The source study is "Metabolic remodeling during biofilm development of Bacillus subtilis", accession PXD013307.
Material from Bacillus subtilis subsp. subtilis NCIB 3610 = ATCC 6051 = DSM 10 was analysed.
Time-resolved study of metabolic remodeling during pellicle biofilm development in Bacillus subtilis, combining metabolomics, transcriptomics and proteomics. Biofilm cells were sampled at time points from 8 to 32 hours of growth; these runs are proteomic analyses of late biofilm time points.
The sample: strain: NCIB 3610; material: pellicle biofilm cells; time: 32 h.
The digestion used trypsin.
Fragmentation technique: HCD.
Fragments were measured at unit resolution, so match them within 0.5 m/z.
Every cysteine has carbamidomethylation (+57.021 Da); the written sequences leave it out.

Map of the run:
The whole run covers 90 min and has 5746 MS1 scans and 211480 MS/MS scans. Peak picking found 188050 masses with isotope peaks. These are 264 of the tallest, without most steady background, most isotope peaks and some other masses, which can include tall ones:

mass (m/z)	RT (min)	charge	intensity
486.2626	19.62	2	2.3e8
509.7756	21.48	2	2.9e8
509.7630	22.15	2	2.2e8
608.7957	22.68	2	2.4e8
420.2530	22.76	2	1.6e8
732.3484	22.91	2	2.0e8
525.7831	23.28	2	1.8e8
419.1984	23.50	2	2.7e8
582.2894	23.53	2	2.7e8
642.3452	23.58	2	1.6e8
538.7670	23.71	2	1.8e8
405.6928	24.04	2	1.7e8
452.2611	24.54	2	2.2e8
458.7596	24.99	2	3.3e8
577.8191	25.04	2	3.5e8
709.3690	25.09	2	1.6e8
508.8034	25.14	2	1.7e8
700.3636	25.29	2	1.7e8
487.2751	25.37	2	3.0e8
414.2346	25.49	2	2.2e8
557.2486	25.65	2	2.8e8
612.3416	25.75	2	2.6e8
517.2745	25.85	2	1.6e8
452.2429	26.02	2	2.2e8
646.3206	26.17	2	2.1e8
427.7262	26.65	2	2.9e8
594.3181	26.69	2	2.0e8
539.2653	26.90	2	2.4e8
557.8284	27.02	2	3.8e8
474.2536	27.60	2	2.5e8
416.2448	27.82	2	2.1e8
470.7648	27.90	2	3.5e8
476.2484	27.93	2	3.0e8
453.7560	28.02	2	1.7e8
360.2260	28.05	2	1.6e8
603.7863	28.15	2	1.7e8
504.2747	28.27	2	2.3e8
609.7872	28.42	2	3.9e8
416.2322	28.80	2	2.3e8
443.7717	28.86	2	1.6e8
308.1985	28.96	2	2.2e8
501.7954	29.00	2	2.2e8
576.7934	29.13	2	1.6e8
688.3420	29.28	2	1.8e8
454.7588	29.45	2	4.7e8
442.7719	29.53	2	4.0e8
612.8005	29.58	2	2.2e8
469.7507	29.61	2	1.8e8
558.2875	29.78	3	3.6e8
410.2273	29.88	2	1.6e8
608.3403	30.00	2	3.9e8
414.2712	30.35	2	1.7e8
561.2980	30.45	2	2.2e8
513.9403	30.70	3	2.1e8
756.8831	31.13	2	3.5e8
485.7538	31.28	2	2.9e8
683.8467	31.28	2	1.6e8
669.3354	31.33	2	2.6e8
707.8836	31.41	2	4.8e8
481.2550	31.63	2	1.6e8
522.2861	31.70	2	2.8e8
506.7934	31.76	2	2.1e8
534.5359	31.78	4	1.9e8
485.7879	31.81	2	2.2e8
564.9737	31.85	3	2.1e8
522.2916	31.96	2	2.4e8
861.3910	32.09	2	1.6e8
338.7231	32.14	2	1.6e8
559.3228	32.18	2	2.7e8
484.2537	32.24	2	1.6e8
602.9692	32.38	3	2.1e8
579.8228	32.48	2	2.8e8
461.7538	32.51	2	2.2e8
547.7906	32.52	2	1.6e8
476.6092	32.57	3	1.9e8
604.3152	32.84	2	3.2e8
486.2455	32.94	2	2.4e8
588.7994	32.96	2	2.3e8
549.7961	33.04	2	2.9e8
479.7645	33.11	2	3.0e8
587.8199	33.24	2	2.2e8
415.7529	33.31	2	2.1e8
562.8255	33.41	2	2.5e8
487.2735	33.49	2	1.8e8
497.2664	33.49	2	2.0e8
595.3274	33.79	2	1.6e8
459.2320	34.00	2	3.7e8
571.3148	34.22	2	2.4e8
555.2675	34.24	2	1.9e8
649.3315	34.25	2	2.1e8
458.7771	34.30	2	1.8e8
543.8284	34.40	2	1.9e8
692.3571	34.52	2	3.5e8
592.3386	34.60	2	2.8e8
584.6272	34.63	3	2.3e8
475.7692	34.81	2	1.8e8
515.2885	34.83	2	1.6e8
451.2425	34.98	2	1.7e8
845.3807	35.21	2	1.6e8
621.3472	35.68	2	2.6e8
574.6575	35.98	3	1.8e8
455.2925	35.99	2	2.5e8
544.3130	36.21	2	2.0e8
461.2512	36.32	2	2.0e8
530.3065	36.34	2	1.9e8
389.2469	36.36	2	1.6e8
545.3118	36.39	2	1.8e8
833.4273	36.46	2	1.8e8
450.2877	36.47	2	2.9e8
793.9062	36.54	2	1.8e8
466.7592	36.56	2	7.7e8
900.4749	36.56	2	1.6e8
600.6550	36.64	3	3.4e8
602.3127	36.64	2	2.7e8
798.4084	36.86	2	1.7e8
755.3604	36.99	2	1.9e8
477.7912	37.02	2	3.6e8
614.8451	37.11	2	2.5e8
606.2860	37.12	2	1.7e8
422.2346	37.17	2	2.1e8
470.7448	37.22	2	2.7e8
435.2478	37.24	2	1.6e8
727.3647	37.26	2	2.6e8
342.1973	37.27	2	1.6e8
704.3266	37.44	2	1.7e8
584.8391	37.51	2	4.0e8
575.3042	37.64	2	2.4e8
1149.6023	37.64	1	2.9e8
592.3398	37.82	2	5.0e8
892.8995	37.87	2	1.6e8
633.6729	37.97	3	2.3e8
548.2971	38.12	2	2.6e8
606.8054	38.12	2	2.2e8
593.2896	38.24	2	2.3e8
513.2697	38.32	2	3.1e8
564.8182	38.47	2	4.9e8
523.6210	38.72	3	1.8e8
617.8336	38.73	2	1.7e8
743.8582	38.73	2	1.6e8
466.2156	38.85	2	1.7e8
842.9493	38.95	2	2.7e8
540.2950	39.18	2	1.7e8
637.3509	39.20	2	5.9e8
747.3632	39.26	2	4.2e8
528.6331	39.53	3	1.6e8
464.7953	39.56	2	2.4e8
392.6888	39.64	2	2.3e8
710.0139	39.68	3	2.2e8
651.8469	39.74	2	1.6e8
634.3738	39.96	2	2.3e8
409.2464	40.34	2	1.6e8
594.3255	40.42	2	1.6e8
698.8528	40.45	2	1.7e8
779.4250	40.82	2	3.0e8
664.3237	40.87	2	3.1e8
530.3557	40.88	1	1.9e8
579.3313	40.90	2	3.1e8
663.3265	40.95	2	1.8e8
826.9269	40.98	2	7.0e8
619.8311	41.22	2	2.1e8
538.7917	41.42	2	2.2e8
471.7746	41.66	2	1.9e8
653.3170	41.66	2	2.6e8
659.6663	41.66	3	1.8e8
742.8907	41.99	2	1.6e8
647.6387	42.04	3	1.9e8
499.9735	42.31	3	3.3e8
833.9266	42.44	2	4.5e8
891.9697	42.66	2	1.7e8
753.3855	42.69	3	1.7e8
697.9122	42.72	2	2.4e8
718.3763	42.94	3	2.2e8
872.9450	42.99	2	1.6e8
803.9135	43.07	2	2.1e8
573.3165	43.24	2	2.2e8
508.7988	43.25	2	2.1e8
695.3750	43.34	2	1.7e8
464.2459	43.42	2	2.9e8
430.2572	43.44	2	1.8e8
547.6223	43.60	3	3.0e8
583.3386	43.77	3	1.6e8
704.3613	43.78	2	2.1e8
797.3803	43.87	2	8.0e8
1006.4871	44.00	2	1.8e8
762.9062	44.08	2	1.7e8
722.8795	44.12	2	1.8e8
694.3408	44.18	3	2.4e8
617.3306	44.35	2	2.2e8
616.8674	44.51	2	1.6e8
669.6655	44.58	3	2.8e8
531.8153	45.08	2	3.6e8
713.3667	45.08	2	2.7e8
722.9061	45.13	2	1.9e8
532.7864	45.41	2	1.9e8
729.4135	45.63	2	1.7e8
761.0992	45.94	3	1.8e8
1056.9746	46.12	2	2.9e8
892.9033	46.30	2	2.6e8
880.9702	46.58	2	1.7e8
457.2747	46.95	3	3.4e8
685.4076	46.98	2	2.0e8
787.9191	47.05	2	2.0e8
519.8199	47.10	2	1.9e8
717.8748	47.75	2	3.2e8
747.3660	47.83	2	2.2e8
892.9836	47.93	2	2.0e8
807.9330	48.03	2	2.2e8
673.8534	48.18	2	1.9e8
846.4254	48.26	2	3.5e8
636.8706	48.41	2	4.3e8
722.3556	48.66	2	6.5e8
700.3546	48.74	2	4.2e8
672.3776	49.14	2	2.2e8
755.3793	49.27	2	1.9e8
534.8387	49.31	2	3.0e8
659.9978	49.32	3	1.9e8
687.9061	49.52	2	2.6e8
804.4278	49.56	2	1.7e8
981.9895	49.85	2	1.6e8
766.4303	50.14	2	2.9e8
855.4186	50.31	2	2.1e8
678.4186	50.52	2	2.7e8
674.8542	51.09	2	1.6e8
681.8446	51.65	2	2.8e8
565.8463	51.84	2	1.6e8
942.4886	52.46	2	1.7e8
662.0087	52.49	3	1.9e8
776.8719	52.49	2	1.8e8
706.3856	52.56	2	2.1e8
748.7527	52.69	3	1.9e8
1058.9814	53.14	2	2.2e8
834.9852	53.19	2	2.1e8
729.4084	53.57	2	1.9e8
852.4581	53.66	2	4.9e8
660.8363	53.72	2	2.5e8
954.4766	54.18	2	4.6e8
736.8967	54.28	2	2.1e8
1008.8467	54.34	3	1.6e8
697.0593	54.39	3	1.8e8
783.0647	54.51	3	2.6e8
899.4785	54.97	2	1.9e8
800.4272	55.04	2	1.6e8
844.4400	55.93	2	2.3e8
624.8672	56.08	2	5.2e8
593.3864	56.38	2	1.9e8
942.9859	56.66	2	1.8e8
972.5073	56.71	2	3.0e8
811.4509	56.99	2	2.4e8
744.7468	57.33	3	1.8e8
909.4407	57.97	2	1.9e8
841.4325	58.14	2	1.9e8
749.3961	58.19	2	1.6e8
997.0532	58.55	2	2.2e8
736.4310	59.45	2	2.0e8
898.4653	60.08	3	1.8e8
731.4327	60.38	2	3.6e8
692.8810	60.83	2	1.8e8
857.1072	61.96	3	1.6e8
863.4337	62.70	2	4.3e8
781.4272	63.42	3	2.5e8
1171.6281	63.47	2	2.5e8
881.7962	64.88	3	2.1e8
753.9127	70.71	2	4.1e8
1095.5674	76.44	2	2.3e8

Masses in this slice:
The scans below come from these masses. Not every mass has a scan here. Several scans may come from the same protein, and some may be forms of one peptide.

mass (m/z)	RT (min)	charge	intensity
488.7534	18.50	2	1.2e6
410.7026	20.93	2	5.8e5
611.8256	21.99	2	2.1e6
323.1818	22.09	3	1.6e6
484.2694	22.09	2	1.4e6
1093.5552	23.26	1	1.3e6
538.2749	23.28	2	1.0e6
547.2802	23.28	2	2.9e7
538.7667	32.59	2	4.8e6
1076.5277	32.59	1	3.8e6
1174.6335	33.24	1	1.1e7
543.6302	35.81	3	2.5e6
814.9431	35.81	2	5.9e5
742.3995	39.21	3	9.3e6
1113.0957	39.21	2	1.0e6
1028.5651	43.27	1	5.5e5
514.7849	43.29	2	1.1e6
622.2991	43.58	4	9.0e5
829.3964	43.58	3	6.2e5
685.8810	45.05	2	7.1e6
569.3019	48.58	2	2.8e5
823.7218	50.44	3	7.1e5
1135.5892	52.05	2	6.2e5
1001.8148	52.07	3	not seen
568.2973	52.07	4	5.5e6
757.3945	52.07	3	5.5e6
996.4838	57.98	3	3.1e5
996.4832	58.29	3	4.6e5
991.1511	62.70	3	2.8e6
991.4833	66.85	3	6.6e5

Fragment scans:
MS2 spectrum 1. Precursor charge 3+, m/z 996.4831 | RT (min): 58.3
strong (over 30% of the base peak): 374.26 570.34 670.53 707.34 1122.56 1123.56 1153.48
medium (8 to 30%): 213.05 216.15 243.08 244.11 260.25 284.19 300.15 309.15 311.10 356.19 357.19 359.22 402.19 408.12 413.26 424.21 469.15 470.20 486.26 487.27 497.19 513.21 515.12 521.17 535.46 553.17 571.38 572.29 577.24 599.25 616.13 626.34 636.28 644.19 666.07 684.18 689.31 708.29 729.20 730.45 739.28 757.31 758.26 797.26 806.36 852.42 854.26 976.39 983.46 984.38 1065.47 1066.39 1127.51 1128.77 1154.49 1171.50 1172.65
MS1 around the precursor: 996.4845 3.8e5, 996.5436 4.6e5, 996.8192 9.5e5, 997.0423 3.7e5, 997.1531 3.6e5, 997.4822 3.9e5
Peptide matches: {"NGHVIYLDSATWYLSGGGLESMTQM[+15.9949]IK": "likely, 80%", "NGHVIYLDSATWYLSGGGLESM[+15.9949]TQMIK": "long shot, 5%"}
Positional isomers that this scan does not fully resolve.
From: Petrobactin-binding protein YclQ (yclQ, P94421)
Matched peaks (first sequence): 1153.48 [y10], 260.25 [y2], 1154.49 [y10 iso1], 408.12 [b4], 636.28 [y5], 684.18 [b6], 797.26 [b7], 243.08 [y2-NH3], 521.17 [b5], 854.26 [y7], 1171.50 [b11], 983.46 [y8], 309.15 [b3]

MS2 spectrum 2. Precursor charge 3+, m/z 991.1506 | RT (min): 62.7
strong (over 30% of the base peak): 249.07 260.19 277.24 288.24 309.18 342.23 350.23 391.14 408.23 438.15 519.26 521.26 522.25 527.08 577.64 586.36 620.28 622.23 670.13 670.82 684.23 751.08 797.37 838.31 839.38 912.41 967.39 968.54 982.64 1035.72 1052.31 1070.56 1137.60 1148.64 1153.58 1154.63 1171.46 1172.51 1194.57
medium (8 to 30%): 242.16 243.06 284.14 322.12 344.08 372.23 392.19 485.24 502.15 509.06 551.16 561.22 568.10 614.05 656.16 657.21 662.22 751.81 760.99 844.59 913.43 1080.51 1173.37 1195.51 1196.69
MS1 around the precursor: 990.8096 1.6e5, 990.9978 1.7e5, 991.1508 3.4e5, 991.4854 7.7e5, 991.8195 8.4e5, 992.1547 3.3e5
Peptide matches: {"NGHVIYLDSATWYLSGGGLESMTQMIK": "near certain, 99%"}
From: Petrobactin-binding protein YclQ (yclQ, P94421)
Matched peaks: 408.23 [b4], 1171.46 [b11], 670.13 [y13++], 521.26 [b5], 967.39 [y8], 684.23 [b6], 838.31 [y7], 309.18 [b3], 260.19 [y2], 391.14 [y3], 620.28 [y5], 1172.51 [b11 iso1], 797.37 [b7], 1194.57 [y11], 1137.60 [y10], 519.26 [y4], 586.36 [b11++], 912.41 [b8], 968.54 [y8 iso1], 1070.56 [b10], 839.38 [y7 iso1], 522.25 [b5 iso1], 242.16 [y2-H2O], 751.81 [b13-H2O++], 1195.51 [y11 iso1], 913.43 [b8 iso1], 1080.51 [y9], 760.99 [b13++], 502.15 [y4-NH3]

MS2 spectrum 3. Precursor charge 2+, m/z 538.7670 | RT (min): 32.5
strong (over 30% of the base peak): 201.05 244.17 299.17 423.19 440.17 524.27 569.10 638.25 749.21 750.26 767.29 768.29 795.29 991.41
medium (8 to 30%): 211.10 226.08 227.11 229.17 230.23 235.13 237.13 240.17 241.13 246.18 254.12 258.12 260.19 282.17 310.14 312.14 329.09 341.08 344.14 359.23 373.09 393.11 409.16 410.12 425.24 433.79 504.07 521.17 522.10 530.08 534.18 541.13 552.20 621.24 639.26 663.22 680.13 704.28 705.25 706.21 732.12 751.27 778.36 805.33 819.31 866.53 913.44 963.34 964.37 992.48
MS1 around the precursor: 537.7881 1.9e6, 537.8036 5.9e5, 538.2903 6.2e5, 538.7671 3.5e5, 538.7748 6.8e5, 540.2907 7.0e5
Peptide matches: {"[-17.0265]-QVVENDYVK": "near certain, 99%"}
From: Petrobactin-binding protein YclQ (yclQ, P94421)
Matched peaks: 767.29 [y6], 638.25 [y5], 768.29 [y6 iso1], 524.27 [y4], 246.18 [y2], 866.53 [y7], 310.14 [b3], 282.17 [a3], 229.17 [y2-NH3], 409.16 [y3], 433.79 [y7++], 621.24 [y5-NH3], 639.26 [y5 iso1], 211.10 [b2]

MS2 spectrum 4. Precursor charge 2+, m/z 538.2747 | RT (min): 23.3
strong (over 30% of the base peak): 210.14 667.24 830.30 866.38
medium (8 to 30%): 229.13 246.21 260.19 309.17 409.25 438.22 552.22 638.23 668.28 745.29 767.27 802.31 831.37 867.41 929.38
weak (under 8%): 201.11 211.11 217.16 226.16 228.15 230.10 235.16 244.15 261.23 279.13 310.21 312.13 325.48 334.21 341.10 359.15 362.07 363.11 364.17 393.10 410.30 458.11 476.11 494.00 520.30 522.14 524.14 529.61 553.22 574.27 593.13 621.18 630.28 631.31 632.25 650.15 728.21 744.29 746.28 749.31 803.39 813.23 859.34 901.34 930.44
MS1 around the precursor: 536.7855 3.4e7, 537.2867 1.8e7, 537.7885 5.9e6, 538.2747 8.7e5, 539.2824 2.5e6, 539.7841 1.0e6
Against scan 3, the neutral mass is about 0.98 Da lighter. Shared peaks include that scan's y2, y3 and y5.
Peptide matches: {"QVVE[-18.0106]NDYVK": "toss-up, 55%"}
From: Petrobactin-binding protein YclQ (yclQ, P94421), if the peptide is right
Matched peaks: 667.24 [b6], 210.14 [b2-H2O], 830.30 [b7], 309.17 [b3-H2O], 668.28 [b6 iso1], 246.21 [y2], 438.22 [b4], 409.25 [y3], 552.22 [b5], 802.31 [a7], 929.38 [b8], 638.23 [y5], 229.13 [y2-NH3], 749.31 [y6], 650.15 [b6-NH3], 553.22 [b5 iso1], 410.30 [y3 iso1], 901.34 [a8], 813.23 [b7-NH3]

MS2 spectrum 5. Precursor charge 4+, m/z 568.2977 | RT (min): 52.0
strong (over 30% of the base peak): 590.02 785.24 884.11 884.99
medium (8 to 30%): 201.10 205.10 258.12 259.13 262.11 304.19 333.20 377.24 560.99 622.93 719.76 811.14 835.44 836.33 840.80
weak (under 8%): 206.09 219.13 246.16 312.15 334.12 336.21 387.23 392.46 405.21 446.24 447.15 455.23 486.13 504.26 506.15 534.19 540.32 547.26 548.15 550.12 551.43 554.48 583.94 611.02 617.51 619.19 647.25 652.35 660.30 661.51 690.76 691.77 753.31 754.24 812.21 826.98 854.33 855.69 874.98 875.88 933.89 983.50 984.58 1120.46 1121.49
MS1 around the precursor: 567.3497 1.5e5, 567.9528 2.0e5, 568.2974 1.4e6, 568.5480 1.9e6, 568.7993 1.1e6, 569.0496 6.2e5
Peptide matches: {"SIGFVPTMGFLHEGHLTLADK": "near certain, 99%"}
From: Pantothenate synthetase (panC, P52998)
Matched peaks: 590.02 [y16+++], 884.11 [y16++], 785.24 [y14++], 719.76 [y13++], 201.10 [b2], 835.44 [y15++], 560.99 [y10++], 258.12 [b3], 262.11 [y2], 622.93 [y17+++], 333.20 [y3], 377.24 [a4], 547.26 [y5], 617.51 [y11++], 1120.46 [y10], 446.24 [y4], 983.50 [y9], 1121.49 [y10 iso1], 984.58 [y9 iso1], 405.21 [b4], 660.30 [y6], 387.23 [b4-H2O], 548.15 [y5 iso1], 504.26 [b5]

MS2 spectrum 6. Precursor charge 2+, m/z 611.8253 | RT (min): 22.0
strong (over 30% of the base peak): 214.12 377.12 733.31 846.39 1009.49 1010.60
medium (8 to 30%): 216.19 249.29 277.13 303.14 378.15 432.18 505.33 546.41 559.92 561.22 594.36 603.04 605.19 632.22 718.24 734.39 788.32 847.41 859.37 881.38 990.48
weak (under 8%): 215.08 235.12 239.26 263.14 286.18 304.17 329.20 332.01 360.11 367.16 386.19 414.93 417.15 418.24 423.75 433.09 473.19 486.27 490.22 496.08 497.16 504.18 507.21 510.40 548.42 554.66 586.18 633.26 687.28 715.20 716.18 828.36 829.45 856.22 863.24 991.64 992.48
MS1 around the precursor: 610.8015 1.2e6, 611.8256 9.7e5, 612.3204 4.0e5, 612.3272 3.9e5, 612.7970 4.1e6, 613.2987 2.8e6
Peptide matches: {"NVYLTAEERK": "near certain, 99%"}
From: Pantothenate synthetase (panC, P52998)
Matched peaks: 1009.49 [y8], 733.31 [y6], 214.12 [b2], 846.39 [y7], 377.12 [b3], 1010.60 [y8 iso1], 505.33 [y8++], 632.22 [y5], 734.39 [y6 iso1], 432.18 [y3], 847.41 [y7 iso1], 561.22 [y4], 303.14 [y2], 603.04 [precursor-H2O++], 378.15 [b3 iso1], 423.75 [y7++], 473.19 [b4-NH3], 360.11 [b3-NH3], 367.16 [y6++], 433.09 [y3 iso1], 992.48 [y8-NH3], 828.36 [y7-H2O], 490.22 [b4], 286.18 [y2-NH3], 633.26 [y5 iso1], 715.20 [y6-H2O]

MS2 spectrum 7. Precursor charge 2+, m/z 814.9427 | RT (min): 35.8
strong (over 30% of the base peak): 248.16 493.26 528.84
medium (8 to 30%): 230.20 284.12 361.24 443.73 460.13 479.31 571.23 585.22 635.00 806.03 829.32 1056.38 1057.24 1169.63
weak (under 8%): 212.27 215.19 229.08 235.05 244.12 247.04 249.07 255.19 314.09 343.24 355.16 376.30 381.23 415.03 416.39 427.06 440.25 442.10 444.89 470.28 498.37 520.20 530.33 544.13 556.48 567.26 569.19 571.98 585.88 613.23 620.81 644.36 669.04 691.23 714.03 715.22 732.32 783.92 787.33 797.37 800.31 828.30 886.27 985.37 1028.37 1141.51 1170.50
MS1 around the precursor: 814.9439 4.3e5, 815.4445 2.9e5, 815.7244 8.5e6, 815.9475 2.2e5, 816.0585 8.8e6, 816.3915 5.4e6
Peptide matches: {"SREGHFDGVAIVLTK": "near certain, 99%"}
From: Pantothenate synthetase (panC, P52998)
Matched peaks: 528.84 [b10++], 248.16 [y2], 493.26 [b9++], 585.22 [b11++], 829.32 [b7], 361.24 [y3], 443.73 [b8++], 1056.38 [b10], 230.20 [y2-H2O], 635.00 [b12++], 1169.63 [b11], 460.13 [y4], 1057.24 [b10 iso1], 806.03 [precursor-H2O++], 1141.51 [a11], 244.12 [b2], 1170.50 [b11 iso1], 644.36 [y6], 886.27 [b8], 985.37 [b9], 355.16 [b3-H2O], 567.26 [b5], 343.24 [y3-H2O]

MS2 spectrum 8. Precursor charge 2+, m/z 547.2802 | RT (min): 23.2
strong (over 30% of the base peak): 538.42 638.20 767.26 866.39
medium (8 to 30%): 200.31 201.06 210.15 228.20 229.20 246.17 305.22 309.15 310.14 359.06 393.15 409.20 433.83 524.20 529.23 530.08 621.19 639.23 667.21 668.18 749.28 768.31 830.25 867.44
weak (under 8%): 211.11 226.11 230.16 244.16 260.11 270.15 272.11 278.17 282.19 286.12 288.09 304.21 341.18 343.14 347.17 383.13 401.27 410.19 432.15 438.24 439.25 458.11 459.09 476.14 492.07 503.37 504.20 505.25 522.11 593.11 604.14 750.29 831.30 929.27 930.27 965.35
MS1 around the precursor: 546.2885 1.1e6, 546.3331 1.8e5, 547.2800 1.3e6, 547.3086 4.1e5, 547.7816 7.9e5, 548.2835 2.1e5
Relative to scan 3, this peptide measures about 17.03 Da heavier. Recurring here: that scan's y2, y3, y4, y5, y6, y7 and y7++. Moved by the same mass: scan 3's b2 to 228.20.
Peptide matches: {"QVVENDYVK": "near certain, 99%"}
From: Petrobactin-binding protein YclQ (yclQ, P94421)
Matched peaks: 538.42 [precursor-H2O++], 866.39 [y7], 767.26 [y6], 638.20 [y5], 667.21 [b6-H2O], 246.17 [y2], 867.44 [y7 iso1], 830.25 [b7-H2O], 210.15 [b2-H2O], 228.20 [b2], 409.20 [y3], 768.31 [y6 iso1], 749.28 [y6-H2O], 668.18 [b6-H2O iso1], 621.19 [y5-NH3], 639.23 [y5 iso1], 524.20 [y4], 433.83 [y7++], 310.14 [b3-NH3], 309.15 [b3-H2O], 438.24 [b4-H2O], 410.19 [y3 iso1]

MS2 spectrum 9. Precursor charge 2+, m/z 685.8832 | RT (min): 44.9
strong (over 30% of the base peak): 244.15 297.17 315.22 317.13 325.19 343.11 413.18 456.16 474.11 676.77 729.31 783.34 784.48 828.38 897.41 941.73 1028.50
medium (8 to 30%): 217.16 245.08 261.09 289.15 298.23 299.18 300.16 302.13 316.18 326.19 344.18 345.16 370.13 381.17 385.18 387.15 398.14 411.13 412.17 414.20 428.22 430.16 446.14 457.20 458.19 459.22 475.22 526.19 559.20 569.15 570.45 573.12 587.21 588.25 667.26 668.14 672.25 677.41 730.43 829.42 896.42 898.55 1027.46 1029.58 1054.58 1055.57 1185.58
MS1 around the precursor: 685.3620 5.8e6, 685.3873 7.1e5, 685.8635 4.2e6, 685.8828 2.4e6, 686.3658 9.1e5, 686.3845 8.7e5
Peptide matches: {"QGMLLVGNVGINR": "near certain, 99%"}
From: Cell wall hydrolase CwlJ (cwlJ, P42249)
Matched peaks: 729.31 [y7], 828.38 [y8], 317.13 [b3], 413.18 [b4-NH3], 676.77 [precursor-H2O++], 385.18 [y3-NH3], 1054.58 [y10], 730.43 [y7 iso1], 459.22 [y4], 829.42 [y8 iso1], 412.17 [b4-H2O], 430.16 [b4], 526.19 [b5-NH3], 414.20 [b4-NH3 iso1], 1055.57 [y10 iso1], 672.25 [y6], 1185.58 [y11], 289.15 [y2]

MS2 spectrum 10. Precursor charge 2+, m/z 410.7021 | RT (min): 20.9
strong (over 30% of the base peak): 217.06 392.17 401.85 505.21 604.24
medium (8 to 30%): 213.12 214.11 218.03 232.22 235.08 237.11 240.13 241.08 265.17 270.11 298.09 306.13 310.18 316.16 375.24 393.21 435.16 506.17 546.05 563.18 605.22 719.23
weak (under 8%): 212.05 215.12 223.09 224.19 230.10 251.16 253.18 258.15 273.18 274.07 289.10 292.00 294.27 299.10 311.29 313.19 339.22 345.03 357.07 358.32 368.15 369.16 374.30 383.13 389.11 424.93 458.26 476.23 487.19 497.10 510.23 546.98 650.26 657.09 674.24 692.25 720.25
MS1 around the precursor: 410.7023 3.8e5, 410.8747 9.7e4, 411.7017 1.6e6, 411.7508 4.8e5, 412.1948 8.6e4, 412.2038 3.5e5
Peptide matches: {"TDVLCGR": "near certain, 98%"}
From: Pantothenate synthetase (panC, P52998)
Matched peaks: 505.21 [y4], 604.24 [y5], 217.06 [b2], 392.17 [y3], 401.85 [precursor-H2O++], 719.23 [y6], 393.21 [y3 iso1], 506.17 [y4 iso1], 232.22 [y2], 316.16 [b3], 605.22 [y5 iso1], 298.09 [b3-H2O], 720.25 [y6 iso1]

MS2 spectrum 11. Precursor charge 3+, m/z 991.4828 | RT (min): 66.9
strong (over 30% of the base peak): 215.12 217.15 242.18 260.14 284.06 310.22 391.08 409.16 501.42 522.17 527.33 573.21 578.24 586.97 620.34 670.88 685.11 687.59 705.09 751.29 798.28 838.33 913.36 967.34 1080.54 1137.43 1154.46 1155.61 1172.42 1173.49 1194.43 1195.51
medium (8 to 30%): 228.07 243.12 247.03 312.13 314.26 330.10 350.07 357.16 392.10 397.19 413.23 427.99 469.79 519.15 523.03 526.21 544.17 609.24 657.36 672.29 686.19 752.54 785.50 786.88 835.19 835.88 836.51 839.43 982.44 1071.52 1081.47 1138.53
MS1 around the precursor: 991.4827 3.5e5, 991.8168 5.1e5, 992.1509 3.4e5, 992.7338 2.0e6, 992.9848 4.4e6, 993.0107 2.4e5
Compared with scan 2, the neutral mass is about 1.00 Da heavier. Recurring here: that scan's y3, y4, y5, y7, y8, y9, y10 and y11.
Peptide matches: {"N[+0.9840]GHVIYLDSATWYLSGGGLESMTQMIK": "very likely, 95%"}
From: Petrobactin-binding protein YclQ (yclQ, P94421)
Matched peaks: 838.33 [y7], 1154.46 [b11-H2O], 409.16 [b4], 967.34 [y8], 1194.43 [y11], 1155.61 [b11-H2O iso1], 522.17 [b5], 620.34 [y5], 1195.51 [y11 iso1], 751.29 [y6], 1137.43 [y10], 1172.42 [b11], 391.08 [y3], 798.28 [b7], 913.36 [b8], 685.11 [b6], 1080.54 [y9], 586.97 [b11++], 260.14 [y2], 1071.52 [b10], 982.44 [b9-H2O], 519.15 [y4], 1081.47 [y9 iso1], 1138.53 [y10 iso1], 839.43 [y7 iso1]

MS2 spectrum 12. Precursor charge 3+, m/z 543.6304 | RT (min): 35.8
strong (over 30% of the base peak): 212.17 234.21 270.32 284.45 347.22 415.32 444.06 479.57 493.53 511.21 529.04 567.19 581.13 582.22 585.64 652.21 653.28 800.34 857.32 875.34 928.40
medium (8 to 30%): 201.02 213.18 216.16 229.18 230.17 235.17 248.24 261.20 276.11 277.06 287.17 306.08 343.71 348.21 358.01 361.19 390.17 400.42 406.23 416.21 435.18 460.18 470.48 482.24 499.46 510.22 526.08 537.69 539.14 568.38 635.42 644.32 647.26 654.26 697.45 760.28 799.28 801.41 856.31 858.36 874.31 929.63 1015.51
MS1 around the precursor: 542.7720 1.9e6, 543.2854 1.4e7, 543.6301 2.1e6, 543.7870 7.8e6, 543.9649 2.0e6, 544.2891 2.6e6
The same neutral mass as scan 7, in a different charge state and at about the same time. The peaks in common include scan 7's b8++, b9++, b10++, b11++, y2, y3, y4 and y6.
Peptide matches: {"SREGHFDGVAIVLTK": "near certain, 99%"}
From: Pantothenate synthetase (panC, P52998)
Matched peaks: 529.04 [b10++], 444.06 [b8++], 800.34 [y8], 415.32 [b7++], 284.45 [b5++], 493.53 [b9++], 567.19 [b5], 585.64 [b11++], 248.24 [y2], 644.32 [y6], 361.19 [y3], 460.18 [y4], 287.17 [y5++], 801.41 [y8 iso1], 406.23 [b7-H2O++], 568.38 [b5 iso1], 537.69 [precursor-H2O+++]

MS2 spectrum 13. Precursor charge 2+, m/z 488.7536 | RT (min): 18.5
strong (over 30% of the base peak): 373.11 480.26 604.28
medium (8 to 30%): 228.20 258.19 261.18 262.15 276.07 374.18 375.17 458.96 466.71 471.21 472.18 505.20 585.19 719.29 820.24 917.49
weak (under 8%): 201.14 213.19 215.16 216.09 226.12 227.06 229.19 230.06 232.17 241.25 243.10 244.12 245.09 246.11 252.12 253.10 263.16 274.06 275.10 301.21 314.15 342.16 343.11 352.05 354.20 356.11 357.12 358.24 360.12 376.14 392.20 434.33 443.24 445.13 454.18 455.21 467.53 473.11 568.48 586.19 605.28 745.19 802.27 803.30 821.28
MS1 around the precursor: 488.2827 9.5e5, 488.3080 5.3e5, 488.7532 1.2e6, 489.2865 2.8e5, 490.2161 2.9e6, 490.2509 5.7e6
Relative to scan 10, this peptide measures about 156.10 Da heavier. Recurring here: that scan's y2, y3, y4, y5 and y6. Moved by the same mass: scan 10's b2 to 373.11 (b3 here), b3 to 472.18 (b4 here).
Peptide matches: {"RTDVLCGR": "near certain, 99%"}
From: Pantothenate synthetase (panC, P52998)
Matched peaks: 604.28 [y5], 373.11 [b3], 472.18 [b4], 820.24 [y7], 585.19 [b5], 375.17 [y3-NH3], 719.29 [y6], 258.19 [b2], 505.20 [y4], 374.18 [b3 iso1], 454.18 [b4-H2O], 821.28 [y7 iso1], 605.28 [y5 iso1], 356.11 [b3-NH3], 392.20 [y3], 253.10 [y4++], 586.19 [b5 iso1], 473.11 [b4 iso1], 232.17 [y2], 360.12 [y6++]

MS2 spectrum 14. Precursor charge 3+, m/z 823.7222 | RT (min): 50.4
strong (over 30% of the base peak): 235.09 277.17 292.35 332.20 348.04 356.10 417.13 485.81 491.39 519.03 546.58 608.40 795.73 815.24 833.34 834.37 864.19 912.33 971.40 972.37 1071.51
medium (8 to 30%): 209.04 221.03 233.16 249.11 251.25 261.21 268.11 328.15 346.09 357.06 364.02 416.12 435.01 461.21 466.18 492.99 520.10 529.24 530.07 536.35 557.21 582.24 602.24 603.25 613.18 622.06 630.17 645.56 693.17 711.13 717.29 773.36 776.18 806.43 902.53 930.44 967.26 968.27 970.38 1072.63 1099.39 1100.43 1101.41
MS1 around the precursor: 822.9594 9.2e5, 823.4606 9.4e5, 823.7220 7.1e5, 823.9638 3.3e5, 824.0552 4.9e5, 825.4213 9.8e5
Peptide matches: {"[-17.0265]-QMIYQPHAFEAVTHGYFYQR": "near certain, 99%"}
From: Cell wall hydrolase CwlJ (cwlJ, P42249)
Matched peaks: 912.33 [y15++], 833.34 [y6], 356.10 [b3], 1071.51 [y8], 834.37 [y6 iso1], 546.58 [b14+++], 608.40 [y15+++], 417.13 [y6++], 485.81 [y7++], 815.24 [y6-H2O], 519.03 [b4], 536.35 [y8++], 970.38 [y7], 1072.63 [y8 iso1], 328.15 [a3], 466.18 [y3], 776.18 [y5], 630.17 [b5-NH3], 613.18 [y4], 1099.39 [b9]

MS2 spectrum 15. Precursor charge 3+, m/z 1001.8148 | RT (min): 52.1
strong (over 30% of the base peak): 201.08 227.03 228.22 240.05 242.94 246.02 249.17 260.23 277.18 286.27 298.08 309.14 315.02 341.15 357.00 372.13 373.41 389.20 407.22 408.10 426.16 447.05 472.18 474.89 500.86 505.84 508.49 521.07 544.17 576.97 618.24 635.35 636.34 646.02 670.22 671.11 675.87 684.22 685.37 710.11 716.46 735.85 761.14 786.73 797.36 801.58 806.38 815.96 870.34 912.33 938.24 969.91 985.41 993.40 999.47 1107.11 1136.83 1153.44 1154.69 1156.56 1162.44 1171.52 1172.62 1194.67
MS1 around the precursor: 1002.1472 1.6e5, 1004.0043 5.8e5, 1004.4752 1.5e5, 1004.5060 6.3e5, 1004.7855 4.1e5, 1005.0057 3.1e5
Relative to scan 2, the neutral mass is about 31.99 Da heavier. The peaks in common include scan 2's b3, b4, b6, b7, b8, b11, b13++ and y2. Shifted by that mass: that scan's y7 to 870.34.
Peptide matches: {"NGHVIYLDSATWYLSGGGLESM[+15.9949]TQM[+15.9949]IK": "near certain, 99%"}
From: Petrobactin-binding protein YclQ (yclQ, P94421)
Matched peaks: 684.22 [b6], 408.10 [b4], 1171.52 [b11], 797.36 [b7], 999.47 [b9 or y8], 870.34 [y7], 912.33 [b8], 309.14 [b3], 260.23 [y2], 685.37 [b6 iso1], 761.14 [b13++], 1172.62 [b11 iso1], 407.22 [y3], 389.20 [y3-H2O]

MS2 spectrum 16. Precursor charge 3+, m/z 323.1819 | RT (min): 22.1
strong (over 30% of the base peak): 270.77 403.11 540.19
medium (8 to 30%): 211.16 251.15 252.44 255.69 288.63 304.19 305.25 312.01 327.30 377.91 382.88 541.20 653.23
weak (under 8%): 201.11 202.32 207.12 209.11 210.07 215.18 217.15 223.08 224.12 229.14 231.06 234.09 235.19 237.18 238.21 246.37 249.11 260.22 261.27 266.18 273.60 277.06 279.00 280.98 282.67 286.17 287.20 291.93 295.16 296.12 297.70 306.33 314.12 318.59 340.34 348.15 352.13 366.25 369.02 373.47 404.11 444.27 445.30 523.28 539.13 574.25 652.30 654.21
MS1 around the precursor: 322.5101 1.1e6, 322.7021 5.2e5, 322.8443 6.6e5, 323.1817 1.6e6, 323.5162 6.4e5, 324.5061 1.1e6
Peptide matches: {"NVTIHVER": "very likely, 95%"}
From: Pantothenate synthetase (panC, P52998)
Matched peaks: 270.77 [y4++], 540.19 [y4], 403.11 [y3], 252.44 [y6+++], 327.30 [y5++], 304.19 [y2], 377.91 [y6++], 541.20 [y4 iso1], 653.23 [y5], 404.11 [y3 iso1], 654.21 [y5 iso1]

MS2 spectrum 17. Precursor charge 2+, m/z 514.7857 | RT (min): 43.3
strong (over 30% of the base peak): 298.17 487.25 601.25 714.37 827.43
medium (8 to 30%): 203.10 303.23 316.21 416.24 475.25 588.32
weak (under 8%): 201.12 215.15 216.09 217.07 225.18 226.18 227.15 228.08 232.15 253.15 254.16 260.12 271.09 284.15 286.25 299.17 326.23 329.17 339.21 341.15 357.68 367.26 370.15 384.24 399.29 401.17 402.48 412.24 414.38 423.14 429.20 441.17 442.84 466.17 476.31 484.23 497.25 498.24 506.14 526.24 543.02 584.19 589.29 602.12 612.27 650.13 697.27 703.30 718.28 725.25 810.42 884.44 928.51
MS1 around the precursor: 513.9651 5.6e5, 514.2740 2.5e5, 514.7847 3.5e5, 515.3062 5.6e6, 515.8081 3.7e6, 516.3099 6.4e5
Peptide matches: {"[-17.0265]-QITDISQLK": "very likely, 90%"}
From: Pantothenate synthetase (panC, P52998)
Matched peaks: 298.17 [a3], 475.25 [y4], 588.32 [y5], 441.17 [b4], 703.30 [y6], 326.23 [b3], 260.12 [y2], 225.18 [b2], 423.14 [b4-H2O], 476.31 [y4 iso1], 589.29 [y5 iso1]

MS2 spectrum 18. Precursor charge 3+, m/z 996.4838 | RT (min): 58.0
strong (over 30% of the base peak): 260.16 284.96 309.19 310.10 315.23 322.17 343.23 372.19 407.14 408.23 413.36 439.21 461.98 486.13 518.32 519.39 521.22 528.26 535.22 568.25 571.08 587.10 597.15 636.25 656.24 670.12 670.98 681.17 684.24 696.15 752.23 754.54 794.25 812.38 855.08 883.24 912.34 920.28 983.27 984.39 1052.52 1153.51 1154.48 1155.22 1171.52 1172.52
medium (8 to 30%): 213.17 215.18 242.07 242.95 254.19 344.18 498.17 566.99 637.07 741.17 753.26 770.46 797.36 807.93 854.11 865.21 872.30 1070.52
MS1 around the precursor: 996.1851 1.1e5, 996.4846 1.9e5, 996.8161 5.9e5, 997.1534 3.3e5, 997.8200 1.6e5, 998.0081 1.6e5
Against scan 15, the neutral mass is about 15.99 Da lighter. Recurring here: scan 15's b3, b4, b6, b7, b8, b11, y2 and y3. Shifted by that mass: that scan's y7 to 854.11.
Peptide matches: {"NGHVIYLDSATWYLSGGGLESMTQM[+15.9949]IK": "very likely, 95%"}
From: Petrobactin-binding protein YclQ (yclQ, P94421)
Matched peaks: 1153.51 [y10], 408.23 [b4], 521.22 [b5], 1171.52 [b11], 983.27 [y8], 309.19 [b3], 684.24 [b6], 1172.52 [b11 iso1], 260.16 [y2], 912.34 [b8], 636.25 [y5], 1154.48 [y10 iso1], 535.22 [y4], 407.14 [y3], 854.11 [y7], 1070.52 [b10], 797.36 [b7], 242.07 [y2-H2O]

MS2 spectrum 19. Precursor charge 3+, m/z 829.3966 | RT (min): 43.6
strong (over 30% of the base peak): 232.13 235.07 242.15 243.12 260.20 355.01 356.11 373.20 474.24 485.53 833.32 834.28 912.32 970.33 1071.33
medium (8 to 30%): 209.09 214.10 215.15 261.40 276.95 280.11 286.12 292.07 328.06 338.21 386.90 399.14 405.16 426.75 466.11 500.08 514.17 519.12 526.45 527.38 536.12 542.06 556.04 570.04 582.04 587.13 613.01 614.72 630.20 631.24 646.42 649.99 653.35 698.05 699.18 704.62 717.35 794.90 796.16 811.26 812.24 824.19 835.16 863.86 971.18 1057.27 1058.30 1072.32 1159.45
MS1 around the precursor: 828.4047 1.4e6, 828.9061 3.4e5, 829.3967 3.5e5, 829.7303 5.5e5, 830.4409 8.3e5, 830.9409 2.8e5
Against scan 14, this peptide measures about 17.02 Da heavier. Shared peaks include scan 14's y3, y6, y7, y8 and y15++. Moved by the same mass: that scan's b3 to 373.20, b4 to 536.12.
Peptide matches: {"QMIYQPHAFEAVTHGYFYQR": "near certain, 99%"}
From: Cell wall hydrolase CwlJ (cwlJ, P42249)
Matched peaks: 912.32 [y15++], 833.32 [y6], 485.53 [b8++ or y7++], 356.11 [b3-NH3], 373.20 [b3], 260.20 [b2], 834.28 [y6 iso1], 232.13 [a2], 970.33 [y7], 1071.33 [y8], 863.86 [y14++], 286.12 [y2-NH3], 971.18 [y7 iso1], 536.12 [b4], 1072.32 [y8 iso1], 466.11 [y3], 519.12 [b4-NH3], 794.90 [y13++], 649.99 [b11-H2O++]

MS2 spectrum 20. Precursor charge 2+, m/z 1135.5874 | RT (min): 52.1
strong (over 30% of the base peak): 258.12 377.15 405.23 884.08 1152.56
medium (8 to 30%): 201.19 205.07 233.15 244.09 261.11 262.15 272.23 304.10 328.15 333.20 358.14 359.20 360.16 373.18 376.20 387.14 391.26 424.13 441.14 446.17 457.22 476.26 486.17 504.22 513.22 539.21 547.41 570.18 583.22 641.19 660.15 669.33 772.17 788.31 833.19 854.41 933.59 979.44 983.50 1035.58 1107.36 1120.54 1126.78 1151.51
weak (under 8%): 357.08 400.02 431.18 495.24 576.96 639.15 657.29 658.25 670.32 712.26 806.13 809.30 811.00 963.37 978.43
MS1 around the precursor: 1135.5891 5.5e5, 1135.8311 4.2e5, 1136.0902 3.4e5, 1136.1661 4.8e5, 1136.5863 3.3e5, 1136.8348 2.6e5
Same neutral mass as scan 5, at another charge and at about the same time. Shared peaks include scan 5's b5, y2, y3, y4, y5, y9, y10 and y16++.
Peptide matches: {"SIGFVPTMGFLHEGHLTLADK": "near certain, 99%"}
From: Pantothenate synthetase (panC, P52998)
Matched peaks: 884.08 [y16++], 377.15 [a4], 405.23 [b4], 258.12 [b3], 201.19 [b2], 476.26 [a5], 244.09 [y2-H2O], 1126.78 [precursor-H2O++], 333.20 [y3], 486.17 [b5-H2O], 547.41 [y5], 387.14 [b4-H2O], 1035.58 [y19++], 854.41 [y8], 1120.54 [y10], 504.22 [b5], 446.17 [y4], 933.59 [y17++], 262.15 [y2], 583.22 [b6-H2O], 983.50 [y9]

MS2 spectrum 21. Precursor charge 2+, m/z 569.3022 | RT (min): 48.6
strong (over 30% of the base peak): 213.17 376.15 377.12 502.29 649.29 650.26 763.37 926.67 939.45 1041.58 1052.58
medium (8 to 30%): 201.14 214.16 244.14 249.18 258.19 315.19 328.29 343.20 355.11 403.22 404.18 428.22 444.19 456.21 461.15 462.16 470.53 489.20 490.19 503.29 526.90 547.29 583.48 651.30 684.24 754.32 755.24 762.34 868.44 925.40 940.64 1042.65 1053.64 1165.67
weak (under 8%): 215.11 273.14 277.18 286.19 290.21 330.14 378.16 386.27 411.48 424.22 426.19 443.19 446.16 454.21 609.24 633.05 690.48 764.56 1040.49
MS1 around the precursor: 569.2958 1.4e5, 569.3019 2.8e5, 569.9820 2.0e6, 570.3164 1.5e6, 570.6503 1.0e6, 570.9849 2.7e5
Peptide matches: {"PDYLFVIDR": "near certain, 99%"}
From: Petrobactin-binding protein YclQ (yclQ, P94421)
Matched peaks: 213.17 [b2], 649.29 [y5], 376.15 [b3], 502.29 [y4], 762.34 [y6], 925.40 [y7], 403.22 [y3], 489.20 [b4], 1040.49 [y8], 273.14 [y2-NH3], 386.27 [y3-NH3], 290.21 [y2], 454.21 [y7-H2O++]

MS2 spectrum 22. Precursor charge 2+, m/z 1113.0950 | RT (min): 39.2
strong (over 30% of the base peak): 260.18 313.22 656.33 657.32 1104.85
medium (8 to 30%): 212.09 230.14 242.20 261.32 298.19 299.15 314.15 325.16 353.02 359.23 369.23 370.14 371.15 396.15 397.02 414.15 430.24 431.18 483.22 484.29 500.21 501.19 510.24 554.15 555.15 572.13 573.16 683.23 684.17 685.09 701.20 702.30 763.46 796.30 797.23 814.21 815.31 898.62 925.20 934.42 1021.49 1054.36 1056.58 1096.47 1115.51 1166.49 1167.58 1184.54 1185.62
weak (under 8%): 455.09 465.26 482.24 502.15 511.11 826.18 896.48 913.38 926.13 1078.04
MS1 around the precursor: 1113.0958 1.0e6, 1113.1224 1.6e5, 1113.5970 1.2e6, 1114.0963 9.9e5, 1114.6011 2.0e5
Peptide matches: {"ALQTSAELVQAGERDPEAVIK": "near certain, 99%"}
From: Pantothenate synthetase (panC, P52998)
Matched peaks: 656.33 [y6], 260.18 [y2], 657.32 [y6 iso1], 1104.85 [precursor-NH3++], 313.22 [b3], 430.24 [y4], 701.20 [b7], 414.15 [b4], 359.23 [y3], 1184.54 [y11], 483.22 [b5-H2O], 242.20 [y2-H2O], 684.17 [b7-NH3], 554.15 [b6-H2O], 1167.58 [y11-NH3], 1096.47 [y10-NH3], 572.13 [b6], 683.23 [b7-H2O], 396.15 [b4-H2O], 796.30 [b8-H2O], 1056.58 [y9], 702.30 [b7 iso1], 501.19 [b5], 913.38 [b9], 1078.04 [y20++], 896.48 [b9-NH3]

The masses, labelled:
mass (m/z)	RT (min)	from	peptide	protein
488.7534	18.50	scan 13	RTDVLCGR	panC
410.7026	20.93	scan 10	TDVLCGR	panC
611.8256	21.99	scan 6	NVYLTAEERK	panC
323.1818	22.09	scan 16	NVTIHVER	panC
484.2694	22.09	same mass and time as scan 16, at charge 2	NVTIHVER	panC
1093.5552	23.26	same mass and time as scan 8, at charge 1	QVVENDYVK	yclQ
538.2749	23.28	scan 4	QVVE[-18.0106]NDYVK (uncertain)	yclQ, if the peptide is right
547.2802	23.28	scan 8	QVVENDYVK	yclQ
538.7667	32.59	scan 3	[-17.0265]-QVVENDYVK	yclQ
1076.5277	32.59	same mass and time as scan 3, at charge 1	[-17.0265]-QVVENDYVK	yclQ
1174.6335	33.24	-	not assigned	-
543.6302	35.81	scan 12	SREGHFDGVAIVLTK	panC
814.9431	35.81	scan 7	SREGHFDGVAIVLTK	panC
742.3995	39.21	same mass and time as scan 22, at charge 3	ALQTSAELVQAGERDPEAVIK	panC
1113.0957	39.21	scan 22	ALQTSAELVQAGERDPEAVIK	panC
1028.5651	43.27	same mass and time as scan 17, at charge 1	[-17.0265]-QITDISQLK	panC
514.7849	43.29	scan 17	[-17.0265]-QITDISQLK	panC
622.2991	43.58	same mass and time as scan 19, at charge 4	QMIYQPHAFEAVTHGYFYQR	cwlJ
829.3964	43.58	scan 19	QMIYQPHAFEAVTHGYFYQR	cwlJ
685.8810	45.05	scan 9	QGMLLVGNVGINR	cwlJ
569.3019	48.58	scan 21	PDYLFVIDR	yclQ
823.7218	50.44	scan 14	[-17.0265]-QMIYQPHAFEAVTHGYFYQR	cwlJ
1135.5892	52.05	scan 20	SIGFVPTMGFLHEGHLTLADK	panC
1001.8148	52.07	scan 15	NGHVIYLDSATWYLSGGGLESM[+15.9949]TQM[+15.9949]IK	yclQ
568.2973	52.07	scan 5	SIGFVPTMGFLHEGHLTLADK	panC
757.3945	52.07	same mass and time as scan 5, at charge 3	SIGFVPTMGFLHEGHLTLADK	panC
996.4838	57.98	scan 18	NGHVIYLDSATWYLSGGGLESMTQM[+15.9949]IK	yclQ
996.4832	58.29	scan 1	NGHVIYLDSATWYLSGGGLESMTQM[+15.9949]IK (site uncertain)	yclQ
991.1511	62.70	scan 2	NGHVIYLDSATWYLSGGGLESMTQMIK	yclQ
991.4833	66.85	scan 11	N[+0.9840]GHVIYLDSATWYLSGGGLESMTQMIK	yclQ

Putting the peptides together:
- Scans 1, 2, 3, 8, 11, 15, 18 and 21: 3 peptides of Petrobactin-binding protein YclQ (yclQ, P94421). These scans cover residues 248-256, 268-276 and 283-309 of its 317 residues. Scan 4 may belong here too.
- Scans 5, 6, 7, 10, 12, 13, 16, 17, 20 and 22: 8 peptides of Pantothenate synthetase (panC, P52998). These scans cover residues 3-11, 23-43, 104-134, 188-197 and 205-225 of its 286 residues.
- Scans 9, 14 and 19: 2 peptides of Cell wall hydrolase CwlJ (cwlJ, P42249). These scans cover residues 28-40 and 56-75 of its 142 residues.